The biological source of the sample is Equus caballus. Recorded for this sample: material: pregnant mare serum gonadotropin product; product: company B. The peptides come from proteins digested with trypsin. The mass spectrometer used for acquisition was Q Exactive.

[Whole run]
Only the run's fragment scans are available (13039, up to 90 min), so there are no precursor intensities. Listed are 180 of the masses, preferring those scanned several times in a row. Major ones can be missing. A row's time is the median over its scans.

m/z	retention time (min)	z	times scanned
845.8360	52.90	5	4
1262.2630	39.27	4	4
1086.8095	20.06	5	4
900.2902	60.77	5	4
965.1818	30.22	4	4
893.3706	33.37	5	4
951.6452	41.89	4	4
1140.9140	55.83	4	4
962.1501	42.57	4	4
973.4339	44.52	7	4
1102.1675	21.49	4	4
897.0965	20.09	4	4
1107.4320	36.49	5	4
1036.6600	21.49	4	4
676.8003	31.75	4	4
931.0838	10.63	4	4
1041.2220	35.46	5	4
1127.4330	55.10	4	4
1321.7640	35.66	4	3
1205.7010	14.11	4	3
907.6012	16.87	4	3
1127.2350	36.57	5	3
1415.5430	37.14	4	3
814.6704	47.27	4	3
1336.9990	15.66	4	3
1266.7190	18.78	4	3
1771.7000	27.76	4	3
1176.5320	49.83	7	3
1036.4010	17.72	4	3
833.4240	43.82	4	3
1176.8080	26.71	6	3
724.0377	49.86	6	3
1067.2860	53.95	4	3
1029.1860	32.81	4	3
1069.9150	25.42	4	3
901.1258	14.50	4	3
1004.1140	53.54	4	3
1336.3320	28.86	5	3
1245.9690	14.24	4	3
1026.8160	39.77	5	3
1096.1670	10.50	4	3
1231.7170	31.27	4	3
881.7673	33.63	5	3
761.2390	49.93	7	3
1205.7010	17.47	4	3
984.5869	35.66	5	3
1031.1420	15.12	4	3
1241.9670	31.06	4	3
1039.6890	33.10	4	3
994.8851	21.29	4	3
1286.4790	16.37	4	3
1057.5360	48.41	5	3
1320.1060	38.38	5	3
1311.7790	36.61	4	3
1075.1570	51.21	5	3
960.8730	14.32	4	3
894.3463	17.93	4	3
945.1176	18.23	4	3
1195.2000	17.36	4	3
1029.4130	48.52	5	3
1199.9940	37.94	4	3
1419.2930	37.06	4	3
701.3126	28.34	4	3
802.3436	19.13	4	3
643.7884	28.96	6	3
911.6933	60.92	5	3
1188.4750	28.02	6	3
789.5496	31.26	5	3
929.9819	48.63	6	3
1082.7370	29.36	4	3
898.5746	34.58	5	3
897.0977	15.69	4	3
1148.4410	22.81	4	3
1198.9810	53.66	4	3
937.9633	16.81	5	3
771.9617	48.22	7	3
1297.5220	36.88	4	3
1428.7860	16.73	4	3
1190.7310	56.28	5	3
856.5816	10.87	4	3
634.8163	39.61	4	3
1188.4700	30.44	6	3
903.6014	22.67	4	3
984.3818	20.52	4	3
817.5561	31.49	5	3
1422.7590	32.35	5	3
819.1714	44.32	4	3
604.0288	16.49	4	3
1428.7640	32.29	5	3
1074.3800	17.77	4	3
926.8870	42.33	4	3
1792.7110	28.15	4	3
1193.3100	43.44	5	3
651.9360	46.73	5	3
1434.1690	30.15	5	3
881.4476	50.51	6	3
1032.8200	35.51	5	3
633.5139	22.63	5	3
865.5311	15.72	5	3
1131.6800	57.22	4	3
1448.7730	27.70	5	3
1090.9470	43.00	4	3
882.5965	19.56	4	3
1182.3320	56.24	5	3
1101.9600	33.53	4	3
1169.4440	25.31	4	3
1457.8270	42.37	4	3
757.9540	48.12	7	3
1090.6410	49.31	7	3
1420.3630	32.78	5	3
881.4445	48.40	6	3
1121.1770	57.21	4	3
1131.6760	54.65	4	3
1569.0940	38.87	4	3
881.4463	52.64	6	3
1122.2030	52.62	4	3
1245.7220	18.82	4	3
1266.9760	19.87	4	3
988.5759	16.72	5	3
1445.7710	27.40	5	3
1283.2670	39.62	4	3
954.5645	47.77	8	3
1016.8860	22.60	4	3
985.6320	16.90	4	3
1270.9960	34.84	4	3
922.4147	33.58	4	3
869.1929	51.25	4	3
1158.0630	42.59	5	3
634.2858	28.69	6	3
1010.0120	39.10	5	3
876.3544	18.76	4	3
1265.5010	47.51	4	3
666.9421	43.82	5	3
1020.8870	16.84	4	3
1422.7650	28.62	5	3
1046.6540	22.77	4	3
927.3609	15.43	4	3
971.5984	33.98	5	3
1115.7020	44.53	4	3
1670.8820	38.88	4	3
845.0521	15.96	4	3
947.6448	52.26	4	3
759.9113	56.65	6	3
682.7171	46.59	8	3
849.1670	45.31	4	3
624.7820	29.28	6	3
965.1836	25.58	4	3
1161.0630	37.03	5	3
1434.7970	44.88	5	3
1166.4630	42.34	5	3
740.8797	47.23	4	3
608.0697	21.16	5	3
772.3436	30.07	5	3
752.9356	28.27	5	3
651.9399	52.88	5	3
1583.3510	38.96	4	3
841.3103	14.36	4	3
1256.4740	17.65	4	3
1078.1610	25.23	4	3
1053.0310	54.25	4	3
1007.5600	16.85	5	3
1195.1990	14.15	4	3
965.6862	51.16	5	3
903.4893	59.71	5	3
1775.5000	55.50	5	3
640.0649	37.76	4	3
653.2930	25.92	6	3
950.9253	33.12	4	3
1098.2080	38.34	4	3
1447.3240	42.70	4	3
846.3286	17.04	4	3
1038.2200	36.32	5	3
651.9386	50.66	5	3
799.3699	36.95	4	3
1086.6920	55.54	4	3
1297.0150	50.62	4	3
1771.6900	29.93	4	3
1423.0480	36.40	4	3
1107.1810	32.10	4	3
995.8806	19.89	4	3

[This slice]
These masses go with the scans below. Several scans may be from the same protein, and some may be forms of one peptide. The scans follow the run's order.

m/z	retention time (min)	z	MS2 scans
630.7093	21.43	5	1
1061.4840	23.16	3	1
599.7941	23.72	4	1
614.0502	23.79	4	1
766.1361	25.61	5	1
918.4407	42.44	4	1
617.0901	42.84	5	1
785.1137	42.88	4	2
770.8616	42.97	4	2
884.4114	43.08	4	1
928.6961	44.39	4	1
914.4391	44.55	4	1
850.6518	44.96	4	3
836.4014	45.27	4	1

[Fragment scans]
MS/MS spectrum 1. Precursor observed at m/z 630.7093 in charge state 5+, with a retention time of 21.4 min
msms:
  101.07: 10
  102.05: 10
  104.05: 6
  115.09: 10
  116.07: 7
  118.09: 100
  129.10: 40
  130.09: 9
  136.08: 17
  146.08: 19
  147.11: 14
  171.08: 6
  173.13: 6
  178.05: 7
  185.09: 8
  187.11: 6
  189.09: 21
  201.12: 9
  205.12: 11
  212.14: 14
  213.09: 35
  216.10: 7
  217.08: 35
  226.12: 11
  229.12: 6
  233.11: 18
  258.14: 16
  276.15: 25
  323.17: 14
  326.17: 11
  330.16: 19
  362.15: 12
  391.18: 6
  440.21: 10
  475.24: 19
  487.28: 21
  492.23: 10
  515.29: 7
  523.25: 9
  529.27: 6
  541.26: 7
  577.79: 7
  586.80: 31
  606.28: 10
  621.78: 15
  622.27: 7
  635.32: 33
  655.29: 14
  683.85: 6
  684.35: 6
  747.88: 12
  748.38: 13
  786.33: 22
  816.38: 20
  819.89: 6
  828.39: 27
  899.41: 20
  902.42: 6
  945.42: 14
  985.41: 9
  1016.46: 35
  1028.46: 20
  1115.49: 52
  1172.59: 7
Top candidate: KLTSGPSSGNKDPPQPDLNTVAEGETSHASK (0.40)
Matched peaks: 101.07 imm(Q), 102.05 imm(E), 129.10 y1-H2O, 130.09 y1-NH3, 147.11 y1, 323.17 int PPQ, 326.17 int PDL, 440.21 int PDLN, 487.28 b5, 529.27 y5, 541.26 int PDLNT, 577.79 b12-H2O²⁺, 586.80 b12²⁺, 635.32 b13²⁺, 683.85 b14²⁺, 684.35 b14²⁺ M+1, 747.88 b15²⁺, 748.38 b15²⁺ M+1, 816.38 y8, 828.39 y16²⁺, 945.42 y9, 1016.46 y10, 1172.59 b12

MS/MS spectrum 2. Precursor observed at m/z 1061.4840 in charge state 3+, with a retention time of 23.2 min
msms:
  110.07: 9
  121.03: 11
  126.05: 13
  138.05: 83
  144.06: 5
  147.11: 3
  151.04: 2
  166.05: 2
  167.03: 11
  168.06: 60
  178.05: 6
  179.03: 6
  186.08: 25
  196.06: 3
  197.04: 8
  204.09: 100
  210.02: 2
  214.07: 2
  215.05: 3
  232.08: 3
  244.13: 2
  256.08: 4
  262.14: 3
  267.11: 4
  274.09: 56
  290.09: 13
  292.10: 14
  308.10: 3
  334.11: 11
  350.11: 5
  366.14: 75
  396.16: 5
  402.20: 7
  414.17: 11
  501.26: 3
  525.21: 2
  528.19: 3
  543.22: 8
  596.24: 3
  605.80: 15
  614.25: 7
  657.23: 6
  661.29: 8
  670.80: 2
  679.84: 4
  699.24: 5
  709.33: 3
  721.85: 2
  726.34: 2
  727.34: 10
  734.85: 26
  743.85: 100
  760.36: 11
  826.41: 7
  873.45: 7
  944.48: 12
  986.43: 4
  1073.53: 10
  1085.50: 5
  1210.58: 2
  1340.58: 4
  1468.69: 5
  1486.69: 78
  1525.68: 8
Top candidate: unidentified

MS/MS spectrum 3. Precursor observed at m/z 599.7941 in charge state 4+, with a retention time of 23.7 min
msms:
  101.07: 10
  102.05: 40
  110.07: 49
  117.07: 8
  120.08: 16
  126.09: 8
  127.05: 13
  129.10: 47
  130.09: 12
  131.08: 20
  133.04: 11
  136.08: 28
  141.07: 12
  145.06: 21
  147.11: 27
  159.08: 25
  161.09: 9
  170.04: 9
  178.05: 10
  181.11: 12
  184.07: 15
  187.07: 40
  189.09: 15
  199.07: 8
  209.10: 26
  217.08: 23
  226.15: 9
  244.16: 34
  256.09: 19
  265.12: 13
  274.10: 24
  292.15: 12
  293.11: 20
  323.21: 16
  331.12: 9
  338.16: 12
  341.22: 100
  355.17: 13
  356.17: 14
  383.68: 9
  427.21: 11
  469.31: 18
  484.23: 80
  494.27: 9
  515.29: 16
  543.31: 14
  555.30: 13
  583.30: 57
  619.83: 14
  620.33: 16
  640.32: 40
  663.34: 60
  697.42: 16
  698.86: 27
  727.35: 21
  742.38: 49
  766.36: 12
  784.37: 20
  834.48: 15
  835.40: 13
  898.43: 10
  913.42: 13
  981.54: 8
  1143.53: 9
Top candidate: HAFAGVGSGESASGEAFHVEKPPK (0.99)
Protein: Alpha-2-HS-glycoprotein (AHSG, A0A5F5Q0V8)
Matched peaks: 102.05 imm(E), 110.07 imm(H), 117.07 int GS-CO, 120.08 imm(F), 127.05 int GS-H2O, 129.10 y1-H2O, 130.09 y1-NH3, 131.08 int SA-CO, 141.07 int SA-H2O, 145.06 int GS, 147.11 y1, 159.08 int SA, 181.11 a2, 187.07 int GE, 189.09 int ES-CO, 199.07 int ES-H2O, 209.10 b2, 217.08 int ES, 226.15 y2-H2O, 244.16 y2, 256.09 int SGE-H2O, 274.10 int SGE, 292.15 b6²⁺, 323.21 y3-H2O, 331.12 int GSGE, 338.16 b3-H2O, 341.22 y3, 355.17 b8-H2O²⁺, 356.17 b3, 383.68 b9-H2O²⁺, 427.21 b4, 469.31 y4, 484.23 b5, 494.27 int HVEK, 555.30 a6, 583.30 b6, 619.83 y11²⁺, 620.33 y11²⁺ M+1, 640.32 b7, 663.34 y12²⁺, 697.42 y6, 698.86 y13²⁺, 727.35 b8, 742.38 y14²⁺, 766.36 b9-H2O, 784.37 b9, 834.48 y7, 835.40 y16²⁺, 898.43 y18-H2O²⁺, 913.42 b10, 981.54 y8

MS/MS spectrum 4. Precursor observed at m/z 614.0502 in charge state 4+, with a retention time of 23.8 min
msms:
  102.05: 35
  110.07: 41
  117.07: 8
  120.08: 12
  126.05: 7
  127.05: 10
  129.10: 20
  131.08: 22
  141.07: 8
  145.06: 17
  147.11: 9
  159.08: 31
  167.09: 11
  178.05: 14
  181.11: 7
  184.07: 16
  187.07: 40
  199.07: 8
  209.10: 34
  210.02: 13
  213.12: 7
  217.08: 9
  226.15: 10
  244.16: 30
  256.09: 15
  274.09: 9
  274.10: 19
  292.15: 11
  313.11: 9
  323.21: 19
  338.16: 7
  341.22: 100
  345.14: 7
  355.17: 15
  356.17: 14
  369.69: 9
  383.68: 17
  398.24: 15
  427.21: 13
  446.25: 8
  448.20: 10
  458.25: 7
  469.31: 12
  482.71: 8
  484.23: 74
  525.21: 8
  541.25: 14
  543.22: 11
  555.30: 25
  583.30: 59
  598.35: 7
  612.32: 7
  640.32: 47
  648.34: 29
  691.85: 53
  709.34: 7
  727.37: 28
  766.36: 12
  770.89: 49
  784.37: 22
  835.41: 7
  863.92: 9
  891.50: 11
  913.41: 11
Compared with scan 3, the neutral mass is about 57.02 Da heavier. The peaks in common include that scan's b6²⁺, b7, b9, b10, y1, y2, y3 and y4. Moved by the same mass, divided by the ion's charge: that scan's y7 to 891.50, y11²⁺ to 648.34, y12²⁺ to 691.85, y13²⁺ to 727.37, y14²⁺ to 770.89.
Top candidate: HAFAGVGSGESASGEAFH[Carbamidomethyl]VEKPPK (0.70)
Protein: Alpha-2-HS-glycoprotein (AHSG, A0A5F5Q0V8), if the peptide is right
Matched peaks: 102.05 imm(E), 110.07 imm(H), 117.07 int GS-CO, 120.08 imm(F), 127.05 int GS-H2O, 129.10 y1-H2O, 131.08 int SA-CO, 141.07 int SA-H2O, 145.06 int GS, 147.11 y1, 159.08 int SA, 181.11 a2, 187.07 int GE, 199.07 int ES-H2O, 209.10 b2, 217.08 int ES, 226.15 y2-H2O, 244.16 y2, 256.09 int SGE-H2O, 274.10 int SGE, 292.15 b6²⁺, 323.21 y3-H2O, 338.16 b3-H2O, 341.22 y3, 345.14 int GESA, 355.17 b8-H2O²⁺, 356.17 b3, 383.68 b9-H2O²⁺, 427.21 b4, 446.25 y7²⁺, 448.20 b10-H2O²⁺, 469.31 y4, 484.23 b5, 555.30 y9²⁺, 583.30 b6, 598.35 y5, 612.32 a7, 640.32 b7, 648.34 y11²⁺, 691.85 y12²⁺, 709.34 b8-H2O, 727.37 y13²⁺, 766.36 b9-H2O, 770.89 y14²⁺, 784.37 b9, 835.41 y15²⁺, 863.92 y16²⁺, 891.50 y7, 913.41 b10

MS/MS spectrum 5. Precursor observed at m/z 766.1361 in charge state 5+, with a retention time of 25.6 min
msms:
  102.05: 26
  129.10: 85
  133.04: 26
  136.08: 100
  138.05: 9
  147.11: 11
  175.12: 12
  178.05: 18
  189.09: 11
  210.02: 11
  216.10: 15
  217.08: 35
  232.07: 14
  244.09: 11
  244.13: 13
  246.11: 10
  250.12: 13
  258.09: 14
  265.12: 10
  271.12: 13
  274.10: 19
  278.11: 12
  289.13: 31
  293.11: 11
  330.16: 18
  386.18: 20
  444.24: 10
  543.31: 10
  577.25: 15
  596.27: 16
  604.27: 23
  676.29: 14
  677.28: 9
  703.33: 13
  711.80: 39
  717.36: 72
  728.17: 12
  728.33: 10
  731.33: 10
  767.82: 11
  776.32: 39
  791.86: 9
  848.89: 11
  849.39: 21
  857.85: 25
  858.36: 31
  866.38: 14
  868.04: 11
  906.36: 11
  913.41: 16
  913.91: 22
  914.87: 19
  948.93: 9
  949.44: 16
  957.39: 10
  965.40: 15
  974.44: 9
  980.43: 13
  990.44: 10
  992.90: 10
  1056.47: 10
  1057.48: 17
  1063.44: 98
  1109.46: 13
Top candidate: KDTVC[Carbamidomethyl]LPC[Carbamidomethyl]KPGYYNEATNYEAC[Carbamidomethyl]KPC[Carbamidomethyl]TQC[Carbamidomethyl]NQR as its M+1 isotope (0.99)
Protein: Tumor necrosis factor receptor superfamily member 4 (A0A9L0SGS5)
Matched peaks: 102.05 imm(E), 133.04 imm(C(cam)), 136.08 imm(Y), 175.12 y1, 189.09 int DT-CO, 216.10 int TN, 217.08 int DT, 232.07 int AC[Carbamidomethyl], 244.09 int NE, 244.13 b2, 250.12 int YN-CO, 258.09 int PC[Carbamidomethyl], 265.12 int YE-CO, 278.11 int YN, 289.13 y4²⁺, 293.11 int YE, 386.18 int PC[Carbamidomethyl]K, 444.24 b4, 577.25 y4, 596.27 y9²⁺, 604.27 b5, 676.29 y10²⁺, 711.80 y11²⁺, 717.36 b6, 767.82 y12-NH3²⁺, 776.32 y12²⁺, 791.86 b13²⁺, 848.89 b14²⁺, 849.39 b14²⁺ M+1, 857.85 y13²⁺, 858.36 y13²⁺ M+1, 906.36 y14-NH3²⁺, 913.41 b15²⁺, 913.91 b15²⁺ M+1, 914.87 y14²⁺, 948.93 b16²⁺, 965.40 y15²⁺, 974.44 b8, 990.44 b17-H2O²⁺, 1056.47 b18²⁺, 1063.44 y8

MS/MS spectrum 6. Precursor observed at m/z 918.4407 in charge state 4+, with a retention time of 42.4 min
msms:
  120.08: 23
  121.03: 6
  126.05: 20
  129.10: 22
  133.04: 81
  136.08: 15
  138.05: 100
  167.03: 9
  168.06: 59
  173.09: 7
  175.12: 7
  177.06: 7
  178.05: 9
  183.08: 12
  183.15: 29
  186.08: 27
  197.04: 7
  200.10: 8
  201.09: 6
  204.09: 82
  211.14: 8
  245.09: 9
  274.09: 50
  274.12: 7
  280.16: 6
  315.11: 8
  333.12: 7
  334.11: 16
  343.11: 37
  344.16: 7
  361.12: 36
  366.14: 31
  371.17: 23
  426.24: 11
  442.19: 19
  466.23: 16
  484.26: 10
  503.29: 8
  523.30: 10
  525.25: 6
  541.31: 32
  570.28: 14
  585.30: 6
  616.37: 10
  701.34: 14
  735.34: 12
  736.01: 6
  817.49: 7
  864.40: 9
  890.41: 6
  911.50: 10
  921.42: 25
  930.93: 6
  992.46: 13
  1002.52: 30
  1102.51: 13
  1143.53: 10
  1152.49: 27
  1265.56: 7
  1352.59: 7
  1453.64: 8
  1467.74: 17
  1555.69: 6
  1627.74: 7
Top candidate: FASIRLPGC[Carbamidomethyl]PPGVDPM[Oxidation]VSFPVALSC[Carbamidomethyl]HC[Carbamidomethyl]GPC[Carbamidomethyl]QIK (0.60)
Protein: Lutropin/choriogonadotropin subunit beta (LHB, P08751), if the peptide is right
Matched peaks: 120.08 imm(F), 129.10 y1-H2O, 133.04 imm(C(cam)), 735.34 y19³⁺, 890.41 y24³⁺, 930.93 y16²⁺, 1002.52 b9, 1102.51 y19²⁺, 1467.74 b14

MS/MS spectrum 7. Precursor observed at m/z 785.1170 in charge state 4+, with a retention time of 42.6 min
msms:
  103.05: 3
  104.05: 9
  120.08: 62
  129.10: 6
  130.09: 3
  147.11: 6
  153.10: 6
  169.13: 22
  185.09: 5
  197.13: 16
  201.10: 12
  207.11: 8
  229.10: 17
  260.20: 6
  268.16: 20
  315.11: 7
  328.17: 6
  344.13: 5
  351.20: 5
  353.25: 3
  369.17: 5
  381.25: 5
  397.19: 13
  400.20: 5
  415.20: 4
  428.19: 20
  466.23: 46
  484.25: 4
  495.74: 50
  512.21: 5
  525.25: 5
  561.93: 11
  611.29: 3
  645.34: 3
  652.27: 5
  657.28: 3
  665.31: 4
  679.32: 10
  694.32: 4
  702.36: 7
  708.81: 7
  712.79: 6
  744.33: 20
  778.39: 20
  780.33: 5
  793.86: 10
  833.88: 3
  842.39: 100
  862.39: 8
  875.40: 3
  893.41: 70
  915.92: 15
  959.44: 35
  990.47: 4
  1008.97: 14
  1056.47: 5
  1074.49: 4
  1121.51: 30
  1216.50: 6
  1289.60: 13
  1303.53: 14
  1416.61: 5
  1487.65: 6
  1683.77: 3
Top candidate: LPGC[Carbamidomethyl]PPGVDPMVSFPVALSC[Carbamidomethyl]H[Carbamidomethyl]C[Carbamidomethyl]GPC[Carbamidomethyl]QIK (0.85)
Protein: Lutropin/choriogonadotropin subunit beta (LHB, P08751)
Matched peaks: 104.05 imm(M), 120.08 imm(F), 129.10 y1-H2O, 130.09 y1-NH3, 147.11 y1, 169.13 int PV-CO, 197.13 int PV, 201.10 int PM-CO, 229.10 int PM, 260.20 y2, 268.16 b3, 315.11 int PGC[Carbamidomethyl], 328.17 int PMV, 344.13 int DPM, 351.20 int PPGV, 369.17 int PGVD, 381.25 int PVAL, 400.20 a4, 415.20 int PMVS, 428.19 b4, 466.23 int PPGVD, 525.25 b5, 561.93 y14³⁺, 652.27 y10²⁺, 679.32 b7, 702.36 y6, 708.81 y11²⁺, 744.33 y12²⁺, 778.39 b8, 793.86 y13²⁺, 833.88 y14-NH3²⁺, 842.39 y14²⁺, 862.39 y7, 875.40 b9-H2O, 893.41 b9, 915.92 y15²⁺, 959.44 y16²⁺, 990.47 b10, 1008.97 y17²⁺, 1056.47 y8, 1074.49 y18²⁺, 1121.51 b11, 1216.50 y9, 1289.60 b13-H2O, 1303.53 y10, 1416.61 y11, 1487.65 y12, 1683.77 y14

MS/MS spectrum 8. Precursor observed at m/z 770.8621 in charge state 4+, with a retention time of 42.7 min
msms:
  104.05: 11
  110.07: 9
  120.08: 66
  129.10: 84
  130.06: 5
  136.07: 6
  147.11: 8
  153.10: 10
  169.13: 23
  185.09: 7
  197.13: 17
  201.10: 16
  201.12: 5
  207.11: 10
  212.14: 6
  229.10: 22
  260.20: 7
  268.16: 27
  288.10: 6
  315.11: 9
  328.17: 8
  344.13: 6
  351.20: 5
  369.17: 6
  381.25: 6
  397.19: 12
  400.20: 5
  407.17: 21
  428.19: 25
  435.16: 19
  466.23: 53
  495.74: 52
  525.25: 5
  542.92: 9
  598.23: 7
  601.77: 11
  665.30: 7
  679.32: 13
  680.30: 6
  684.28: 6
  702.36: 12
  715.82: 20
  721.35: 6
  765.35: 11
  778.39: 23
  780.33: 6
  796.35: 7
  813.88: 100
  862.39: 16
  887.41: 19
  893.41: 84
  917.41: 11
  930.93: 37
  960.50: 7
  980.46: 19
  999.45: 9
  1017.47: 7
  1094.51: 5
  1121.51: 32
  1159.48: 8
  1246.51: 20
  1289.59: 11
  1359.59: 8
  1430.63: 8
Compared with scan 7, this peptide measures about 57.02 Da lighter. The peaks in common include that scan's b7, b8, b9, b11, y1, y2, y6 and y7. Moved by the same mass, divided by the ion's charge: scan 7's y8 to 999.45, y9 to 1159.48, y10 to 1246.51, y11 to 1359.59, y11²⁺ to 680.30.
Top candidate: LPGC[Carbamidomethyl]PPGVDPMVSFPVALSC[Carbamidomethyl]HC[Carbamidomethyl]GPC[Carbamidomethyl]QIK (0.95)
Protein: Lutropin/choriogonadotropin subunit beta (LHB, P08751)
Matched peaks: 104.05 imm(M), 110.07 imm(H), 120.08 imm(F), 129.10 y1-H2O, 147.11 y1, 169.13 int PV-CO, 197.13 int PV, 201.10 int PM-CO, 201.12 int LS, 229.10 int PM, 260.20 y2, 268.16 b3, 315.11 int PGC[Carbamidomethyl], 328.17 int PMV, 344.13 int DPM, 351.20 int PPGV, 369.17 int PGVD, 381.25 int PVAL, 400.20 a4, 428.19 b4, 466.23 int PPGVD, 525.25 b5, 542.92 y14³⁺, 679.32 b7, 680.30 y11²⁺, 702.36 y6, 715.82 y12²⁺, 765.35 y13²⁺, 778.39 b8, 813.88 y14²⁺, 862.39 y7, 887.41 y15²⁺, 893.41 b9, 930.93 y16²⁺, 980.46 y17²⁺, 999.45 y8, 1094.51 y19²⁺, 1121.51 b11, 1159.48 y9, 1246.51 y10, 1289.59 b13-H2O, 1359.59 y11, 1430.63 y12

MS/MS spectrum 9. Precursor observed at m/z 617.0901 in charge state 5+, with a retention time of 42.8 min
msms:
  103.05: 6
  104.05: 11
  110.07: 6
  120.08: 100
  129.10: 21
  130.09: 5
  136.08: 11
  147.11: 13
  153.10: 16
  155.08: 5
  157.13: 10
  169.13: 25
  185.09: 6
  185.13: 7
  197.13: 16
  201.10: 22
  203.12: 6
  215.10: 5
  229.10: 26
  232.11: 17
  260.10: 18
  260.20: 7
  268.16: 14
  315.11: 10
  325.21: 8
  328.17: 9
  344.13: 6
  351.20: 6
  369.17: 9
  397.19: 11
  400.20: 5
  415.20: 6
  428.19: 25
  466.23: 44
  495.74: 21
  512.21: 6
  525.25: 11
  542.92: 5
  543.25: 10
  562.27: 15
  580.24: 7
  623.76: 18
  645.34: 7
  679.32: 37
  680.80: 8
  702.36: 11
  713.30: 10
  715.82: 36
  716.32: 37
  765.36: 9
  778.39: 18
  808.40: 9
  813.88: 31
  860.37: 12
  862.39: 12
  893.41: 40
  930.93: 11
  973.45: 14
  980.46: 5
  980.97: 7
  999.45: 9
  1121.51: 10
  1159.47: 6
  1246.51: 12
Top candidate: LPGC[Carbamidomethyl]PPGVDPMVSFPVALSC[Carbamidomethyl]HC[Carbamidomethyl]GPC[Carbamidomethyl]QIK as its M+1 isotope (0.98)
Protein: Lutropin/choriogonadotropin subunit beta (LHB, P08751)
Matched peaks: 104.05 imm(M), 110.07 imm(H), 120.08 imm(F), 129.10 y1-H2O, 130.09 y1-NH3, 147.11 y1, 155.08 int PG, 157.13 int AL-CO, 169.13 int PV-CO, 185.13 int AL, 197.13 int PV, 201.10 int PM-CO, 215.10 int VD, 229.10 int PM, 260.20 y2, 268.16 b3, 315.11 int PGC[Carbamidomethyl], 328.17 int PMV, 344.13 int DPM, 351.20 int PPGV, 369.17 int PGVD, 400.20 a4, 415.20 int PMVS, 428.19 b4, 466.23 int PPGVD, 525.25 b5, 542.92 y14³⁺, 543.25 y14³⁺ M+1, 562.27 int PMVSF, 580.24 y9²⁺, 623.76 y10²⁺, 645.34 y5, 679.32 b7, 702.36 y6, 715.82 y12²⁺, 716.32 y12²⁺ M+1, 765.36 y13²⁺, 778.39 b8, 813.88 y14²⁺, 862.39 y7, 893.41 b9, 930.93 y16²⁺, 980.46 y17²⁺, 980.97 y17²⁺ M+1, 999.45 y8, 1121.51 b11, 1159.47 y9, 1246.51 y10

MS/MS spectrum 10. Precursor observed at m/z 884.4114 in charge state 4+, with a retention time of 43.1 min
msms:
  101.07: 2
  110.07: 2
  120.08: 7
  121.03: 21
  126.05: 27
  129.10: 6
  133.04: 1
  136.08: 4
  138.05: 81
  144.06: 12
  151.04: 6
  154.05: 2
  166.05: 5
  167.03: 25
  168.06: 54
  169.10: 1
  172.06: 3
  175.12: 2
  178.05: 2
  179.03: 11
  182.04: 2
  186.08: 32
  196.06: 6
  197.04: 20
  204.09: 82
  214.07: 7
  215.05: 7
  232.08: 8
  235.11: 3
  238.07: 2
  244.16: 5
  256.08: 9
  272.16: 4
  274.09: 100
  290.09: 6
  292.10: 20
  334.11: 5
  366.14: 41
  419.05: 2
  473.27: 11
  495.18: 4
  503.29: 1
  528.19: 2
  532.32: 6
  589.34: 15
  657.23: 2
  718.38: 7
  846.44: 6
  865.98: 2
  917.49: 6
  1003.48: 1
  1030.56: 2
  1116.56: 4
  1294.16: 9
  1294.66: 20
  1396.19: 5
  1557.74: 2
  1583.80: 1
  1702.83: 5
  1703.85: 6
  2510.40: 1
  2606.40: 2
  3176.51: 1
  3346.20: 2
Top candidate: DFPSLARTDLPSQELAQEGPLFR plus O-linked sugar of composition HexNAc1Hex1NeuAc2 (+947.323 Da), site not determined (0.90)
Protein: MANSC domain containing 1 (MANSC1, A0A5F5Q0C3)
Matched peaks: 101.07 imm(Q), 120.08 imm(F), 138.05 HexNAc fragment oxonium, 144.06 HexNAc fragment oxonium, 168.06 HexNAc-2H2O oxonium, 175.12 y1, 186.08 HexNAc-H2O oxonium, 204.09 HexNAc oxonium, 235.11 a2, 272.16 int SLA, 274.09 NeuAc-H2O oxonium, 292.10 NeuAc oxonium, 366.14 HexHexNAc oxonium, 532.32 y4, 589.34 y5, 657.23 HexHexNAcNeuAc oxonium, 718.38 y6, 846.44 y7, 917.49 y8, 1003.48 b9, 1030.56 y9, 1116.56 b10, 1294.16 Y0²⁺, 1294.66 Y0²⁺ M+1, 1557.74 b14

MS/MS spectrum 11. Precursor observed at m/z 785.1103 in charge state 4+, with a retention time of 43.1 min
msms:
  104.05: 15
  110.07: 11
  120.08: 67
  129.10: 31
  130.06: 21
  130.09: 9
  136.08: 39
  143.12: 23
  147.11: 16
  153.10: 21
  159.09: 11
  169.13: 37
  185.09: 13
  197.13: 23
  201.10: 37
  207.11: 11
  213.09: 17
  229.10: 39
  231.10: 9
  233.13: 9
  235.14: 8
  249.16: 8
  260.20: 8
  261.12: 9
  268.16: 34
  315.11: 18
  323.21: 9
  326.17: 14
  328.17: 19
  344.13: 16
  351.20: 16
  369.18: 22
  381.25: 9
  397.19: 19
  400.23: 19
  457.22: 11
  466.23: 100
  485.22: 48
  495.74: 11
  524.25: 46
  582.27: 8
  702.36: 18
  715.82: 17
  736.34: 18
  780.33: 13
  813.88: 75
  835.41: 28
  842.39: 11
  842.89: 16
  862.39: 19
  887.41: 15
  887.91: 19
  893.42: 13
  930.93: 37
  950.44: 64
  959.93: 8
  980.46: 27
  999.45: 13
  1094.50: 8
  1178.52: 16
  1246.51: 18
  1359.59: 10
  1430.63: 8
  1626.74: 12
The same precursor as scan 7. A modification may sit on another residue here, which would move the fragments between the two sites. The peaks in common include that scan's y1, y2, y6 and y7.
Top candidate: [Carbamidomethyl]-LPGC[Carbamidomethyl]PPGVDPMVSFPVALSC[Carbamidomethyl]HC[Carbamidomethyl]GPC[Carbamidomethyl]QIK (0.65)
Protein: Lutropin/choriogonadotropin subunit beta (LHB, P08751), if the peptide is right
Matched peaks: 104.05 imm(M), 110.07 imm(H), 120.08 imm(F), 129.10 y1-H2O, 130.09 y1-NH3, 143.12 a1, 147.11 y1, 169.13 int PV-CO, 185.09 int DP-CO, 197.13 int PV, 201.10 int PM-CO, 213.09 int DP, 229.10 int PM, 260.20 y2, 268.16 b2, 315.11 int PGC[Carbamidomethyl], 328.17 int PMV, 344.13 int DPM, 351.20 int PPGV, 369.18 int PGVD, 381.25 int PVAL, 457.22 a4, 466.23 int PPGVD, 485.22 b4, 582.27 b5, 702.36 y6, 715.82 y12²⁺, 736.34 b7, 813.88 y14²⁺, 835.41 b8, 862.39 y7, 887.41 y15²⁺, 887.91 y15²⁺ M+1, 930.93 y16²⁺, 950.44 b9, 980.46 y17²⁺, 999.45 y8, 1094.50 y19²⁺, 1178.52 b11, 1246.51 y10, 1359.59 y11, 1430.63 y12, 1626.74 y14

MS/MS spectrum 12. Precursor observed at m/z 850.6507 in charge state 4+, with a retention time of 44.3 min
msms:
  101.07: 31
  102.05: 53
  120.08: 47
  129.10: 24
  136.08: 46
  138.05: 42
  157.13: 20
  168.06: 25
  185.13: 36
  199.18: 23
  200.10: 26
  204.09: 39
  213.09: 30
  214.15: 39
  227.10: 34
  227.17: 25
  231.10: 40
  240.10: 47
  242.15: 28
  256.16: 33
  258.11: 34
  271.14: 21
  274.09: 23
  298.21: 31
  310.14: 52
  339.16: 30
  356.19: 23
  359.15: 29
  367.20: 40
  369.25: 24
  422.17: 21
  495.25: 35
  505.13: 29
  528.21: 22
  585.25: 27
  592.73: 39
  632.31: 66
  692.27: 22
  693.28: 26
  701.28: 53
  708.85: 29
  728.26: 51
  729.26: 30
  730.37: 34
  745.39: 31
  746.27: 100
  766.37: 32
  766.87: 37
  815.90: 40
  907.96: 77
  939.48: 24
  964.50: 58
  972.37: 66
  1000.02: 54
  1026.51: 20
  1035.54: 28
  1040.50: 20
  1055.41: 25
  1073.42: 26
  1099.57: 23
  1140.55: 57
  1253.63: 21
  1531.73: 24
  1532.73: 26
Top candidate: QLNC[Carbamidomethyl]DDPETEQAALLAVDYINSH[Carbamidomethyl]IHQGYK (0.90)
Protein: Alpha-2-HS-glycoprotein (AHSG, A0A5F5Q0V8)
Matched peaks: 101.07 a1, 102.05 imm(E), 129.10 y1-H2O, 136.08 imm(Y), 157.13 int AL-CO, 185.13 int AL, 199.18 int LL-CO, 200.10 int QA, 213.09 int DP, 214.15 a2, 227.10 int PE, 227.17 int LL, 231.10 int ET, 240.10 int EQ-H2O, 242.15 b2, 256.16 int AAL, 258.11 int EQ, 271.14 int QAA, 298.21 int ALL, 339.16 b3-NH3, 356.19 b3, 359.15 int TEQ, 367.20 y3, 369.25 int AALL, 495.25 y4, 505.13 int NC[Carbamidomethyl]DD, 585.25 int PETEQ, 632.31 y5, 708.85 y11²⁺, 728.26 b6-H2O, 729.26 b6-NH3, 745.39 y6, 746.27 b6, 766.37 y12²⁺, 766.87 y12²⁺ M+1, 815.90 y13²⁺, 907.96 y15²⁺, 939.48 y7, 964.50 y16²⁺, 972.37 b8, 1000.02 y17²⁺, 1026.51 y8, 1035.54 y18²⁺, 1055.41 b9-H2O, 1073.42 b9, 1099.57 y19²⁺, 1140.55 y9, 1253.63 y10, 1531.73 y12, 1532.73 y12 M+1

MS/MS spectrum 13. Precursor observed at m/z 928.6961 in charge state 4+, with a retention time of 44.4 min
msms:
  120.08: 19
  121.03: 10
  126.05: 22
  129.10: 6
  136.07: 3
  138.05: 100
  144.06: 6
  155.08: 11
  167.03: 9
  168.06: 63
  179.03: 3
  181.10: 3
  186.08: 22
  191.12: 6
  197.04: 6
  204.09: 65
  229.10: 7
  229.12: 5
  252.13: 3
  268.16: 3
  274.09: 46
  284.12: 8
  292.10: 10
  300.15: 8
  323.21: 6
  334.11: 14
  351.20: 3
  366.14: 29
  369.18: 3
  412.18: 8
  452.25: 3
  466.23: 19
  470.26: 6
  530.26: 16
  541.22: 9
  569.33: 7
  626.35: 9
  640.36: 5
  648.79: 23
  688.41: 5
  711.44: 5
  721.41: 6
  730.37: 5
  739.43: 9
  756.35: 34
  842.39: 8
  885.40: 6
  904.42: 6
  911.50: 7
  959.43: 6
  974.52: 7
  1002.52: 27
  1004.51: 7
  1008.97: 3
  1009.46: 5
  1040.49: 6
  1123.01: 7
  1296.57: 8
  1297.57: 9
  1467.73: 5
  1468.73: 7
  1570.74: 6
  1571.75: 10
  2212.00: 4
Top candidate: FASIRLPGC[Carbamidomethyl]PPGVDPMVSFPVALSC[Carbamidomethyl]H[Carbamidomethyl]C[Carbamidomethyl]GPC[Carbamidomethyl]QIK (0.35)
Protein: Lutropin/choriogonadotropin subunit beta (LHB, P08751), if the peptide is right
Matched peaks: 120.08 imm(F), 129.10 y1-H2O, 191.12 a2, 688.41 b6, 842.39 y14²⁺, 959.43 y16²⁺, 974.52 a9, 1002.52 b9, 1008.97 y17²⁺, 1009.46 y17²⁺ M+1, 1123.01 y19²⁺, 1467.73 b14, 1468.73 b14 M+1

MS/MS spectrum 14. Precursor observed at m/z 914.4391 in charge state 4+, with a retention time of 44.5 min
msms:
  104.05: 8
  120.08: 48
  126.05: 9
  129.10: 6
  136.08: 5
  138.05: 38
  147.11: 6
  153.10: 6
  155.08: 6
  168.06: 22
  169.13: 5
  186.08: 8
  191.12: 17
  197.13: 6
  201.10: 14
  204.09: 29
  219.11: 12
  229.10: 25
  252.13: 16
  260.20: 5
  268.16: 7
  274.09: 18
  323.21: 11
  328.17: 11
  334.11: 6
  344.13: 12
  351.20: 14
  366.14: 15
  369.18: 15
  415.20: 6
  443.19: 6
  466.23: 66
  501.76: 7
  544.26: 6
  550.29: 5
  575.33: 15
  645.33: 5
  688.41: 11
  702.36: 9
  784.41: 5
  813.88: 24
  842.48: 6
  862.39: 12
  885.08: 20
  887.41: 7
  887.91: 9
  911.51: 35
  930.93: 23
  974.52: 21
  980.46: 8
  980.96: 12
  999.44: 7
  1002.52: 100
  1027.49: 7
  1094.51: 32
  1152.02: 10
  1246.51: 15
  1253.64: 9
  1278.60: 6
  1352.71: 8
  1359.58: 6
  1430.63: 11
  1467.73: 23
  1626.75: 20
Against scan 7, this peptide measures about 517.29 Da heavier. Recurring here: that scan's y1, y2, y6 and y7.
Top candidate: FASIRLPGC[Carbamidomethyl]PPGVDPMVSFPVALSC[Carbamidomethyl]HC[Carbamidomethyl]GPC[Carbamidomethyl]QIK (0.99)
Protein: Lutropin/choriogonadotropin subunit beta (LHB, P08751)
Matched peaks: 104.05 imm(M), 120.08 imm(F), 129.10 y1-H2O, 147.11 y1, 155.08 int PG, 169.13 int PV-CO, 191.12 a2, 197.13 int PV, 201.10 int PM-CO, 219.11 b2, 229.10 int PM, 252.13 int PPG, 260.20 y2, 268.16 int LPG, 328.17 int PMV, 344.13 int DPM, 351.20 int PPGV, 369.18 int PGVD, 415.20 int PMVS, 443.19 int VDPM, 466.23 int PPGVD, 501.76 b9²⁺, 550.29 b10²⁺, 575.33 b5, 645.33 y5, 688.41 b6, 702.36 y6, 813.88 y14²⁺, 842.48 b8, 862.39 y7, 885.08 y24³⁺, 887.41 y15²⁺, 887.91 y15²⁺ M+1, 930.93 y16²⁺, 974.52 a9, 980.46 y17²⁺, 980.96 y17²⁺ M+1, 999.44 y8, 1002.52 b9, 1094.51 y19²⁺, 1152.02 y20²⁺, 1246.51 y10, 1253.64 b12, 1278.60 y23²⁺, 1352.71 b13, 1359.58 y11, 1430.63 y12, 1467.73 b14, 1626.75 y14

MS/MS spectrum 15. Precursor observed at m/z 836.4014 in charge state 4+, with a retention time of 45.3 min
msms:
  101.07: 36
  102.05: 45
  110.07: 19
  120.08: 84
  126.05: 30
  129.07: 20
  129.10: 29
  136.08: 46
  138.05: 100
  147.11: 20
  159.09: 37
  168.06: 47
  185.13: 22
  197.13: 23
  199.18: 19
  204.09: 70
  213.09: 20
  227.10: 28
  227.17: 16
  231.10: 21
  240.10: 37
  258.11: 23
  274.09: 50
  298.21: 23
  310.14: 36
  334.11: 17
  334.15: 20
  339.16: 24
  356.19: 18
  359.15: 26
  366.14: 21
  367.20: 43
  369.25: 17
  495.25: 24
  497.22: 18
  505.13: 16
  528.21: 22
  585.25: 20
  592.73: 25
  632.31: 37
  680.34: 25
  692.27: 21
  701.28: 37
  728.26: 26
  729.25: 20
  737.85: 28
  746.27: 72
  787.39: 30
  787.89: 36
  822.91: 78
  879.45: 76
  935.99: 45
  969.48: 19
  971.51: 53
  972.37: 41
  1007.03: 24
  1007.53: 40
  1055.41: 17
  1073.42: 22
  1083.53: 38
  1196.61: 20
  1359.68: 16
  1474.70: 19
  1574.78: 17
Relative to scan 12, this peptide measures about 57.00 Da lighter. Recurring here: scan 12's b3, b6, b8, b9, y3, y4 and y5. Moved by the same mass, divided by the ion's charge: scan 12's y10 to 1196.61, y11²⁺ to 680.34, y12²⁺ to 737.85, y13²⁺ to 787.39, y15²⁺ to 879.45.
Top candidate: QLNC[Carbamidomethyl]DDPETEQAALLAVDYINSHIHQGYK (0.99)
Protein: Alpha-2-HS-glycoprotein (AHSG, A0A5F5Q0V8)
Matched peaks: 101.07 a1, 102.05 imm(E), 110.07 imm(H), 129.10 y1-H2O, 136.08 imm(Y), 147.11 y1, 185.13 int AL, 199.18 int LL-CO, 213.09 int DP, 227.10 int PE, 227.17 int LL, 231.10 int ET, 240.10 int EQ-H2O, 258.11 int EQ, 298.21 int ALL, 339.16 b3-NH3, 356.19 b3, 359.15 int TEQ, 367.20 y3, 369.25 int AALL, 495.25 y4, 505.13 int NC[Carbamidomethyl]DD, 585.25 int PETEQ, 632.31 y5, 680.34 y11²⁺, 728.26 b6-H2O, 729.25 b6-NH3, 737.85 y12²⁺, 746.27 b6, 787.39 y13²⁺, 787.89 y13²⁺ M+1, 822.91 y14²⁺, 879.45 y15²⁺, 935.99 y16²⁺, 969.48 y8, 971.51 y17²⁺, 972.37 b8, 1007.03 y18²⁺, 1007.53 y18²⁺ M+1, 1055.41 b9-H2O, 1073.42 b9, 1083.53 y9, 1196.61 y10, 1359.68 y11, 1474.70 y12

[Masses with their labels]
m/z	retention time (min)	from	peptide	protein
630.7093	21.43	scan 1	KLTSGPSSGNKDPPQPDLNTVAEGETSHASK (only a guess)	-
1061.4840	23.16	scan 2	no label	-
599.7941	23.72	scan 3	HAFAGVGSGESASGEAFHVEKPPK	AHSG
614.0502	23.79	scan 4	HAFAGVGSGESASGEAFH[Carbamidomethyl]VEKPPK (uncertain)	AHSG, if the peptide is right
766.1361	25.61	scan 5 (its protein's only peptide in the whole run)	KDTVC[Carbamidomethyl]LPC[Carbamidomethyl]KPGYYNEATNYEAC[Carbamidomethyl]KPC[Carbamidomethyl]TQC[Carbamidomethyl]NQR as its M+1 isotope	Tumor necrosis factor receptor superfamily member 4 (A0A9L0SGS5) (rests on one peptide)
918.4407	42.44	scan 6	FASIRLPGC[Carbamidomethyl]PPGVDPM[Oxidation]VSFPVALSC[Carbamidomethyl]HC[Carbamidomethyl]GPC[Carbamidomethyl]QIK (uncertain)	LHB, if the peptide is right
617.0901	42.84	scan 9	LPGC[Carbamidomethyl]PPGVDPMVSFPVALSC[Carbamidomethyl]HC[Carbamidomethyl]GPC[Carbamidomethyl]QIK as its M+1 isotope	LHB
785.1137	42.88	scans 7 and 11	LPGC[Carbamidomethyl]PPGVDPMVSFPVALSC[Carbamidomethyl]H[Carbamidomethyl]C[Carbamidomethyl]GPC[Carbamidomethyl]QIK	LHB
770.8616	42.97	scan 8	LPGC[Carbamidomethyl]PPGVDPMVSFPVALSC[Carbamidomethyl]HC[Carbamidomethyl]GPC[Carbamidomethyl]QIK	LHB
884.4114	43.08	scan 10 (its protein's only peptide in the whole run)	DFPSLARTDLPSQELAQEGPLFR + O-linked sugar of composition HexNAc1Hex1NeuAc2 (+947.323 Da) (site open)	MANSC1 (rests on one peptide)
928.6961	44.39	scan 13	FASIRLPGC[Carbamidomethyl]PPGVDPMVSFPVALSC[Carbamidomethyl]H[Carbamidomethyl]C[Carbamidomethyl]GPC[Carbamidomethyl]QIK (only a guess)	LHB, if the peptide is right
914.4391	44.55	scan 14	FASIRLPGC[Carbamidomethyl]PPGVDPMVSFPVALSC[Carbamidomethyl]HC[Carbamidomethyl]GPC[Carbamidomethyl]QIK	LHB
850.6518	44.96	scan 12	QLNC[Carbamidomethyl]DDPETEQAALLAVDYINSH[Carbamidomethyl]IHQGYK	AHSG
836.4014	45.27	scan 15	QLNC[Carbamidomethyl]DDPETEQAALLAVDYINSHIHQGYK	AHSG

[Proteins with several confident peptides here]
- Scans 3, 12 and 15: 2 peptides of Alpha-2-HS-glycoprotein (AHSG, A0A5F5Q0V8). These scans cover residues 29-57 and 314-337 of its 363 residues. Scan 4 may belong here too.
- Scans 7, 8, 9 and 14: 2 peptides of Lutropin/choriogonadotropin subunit beta (LHB, P08751). These scans cover residues 84-116 of its 169 residues. Scans 6, 11 and 13 may belong here too.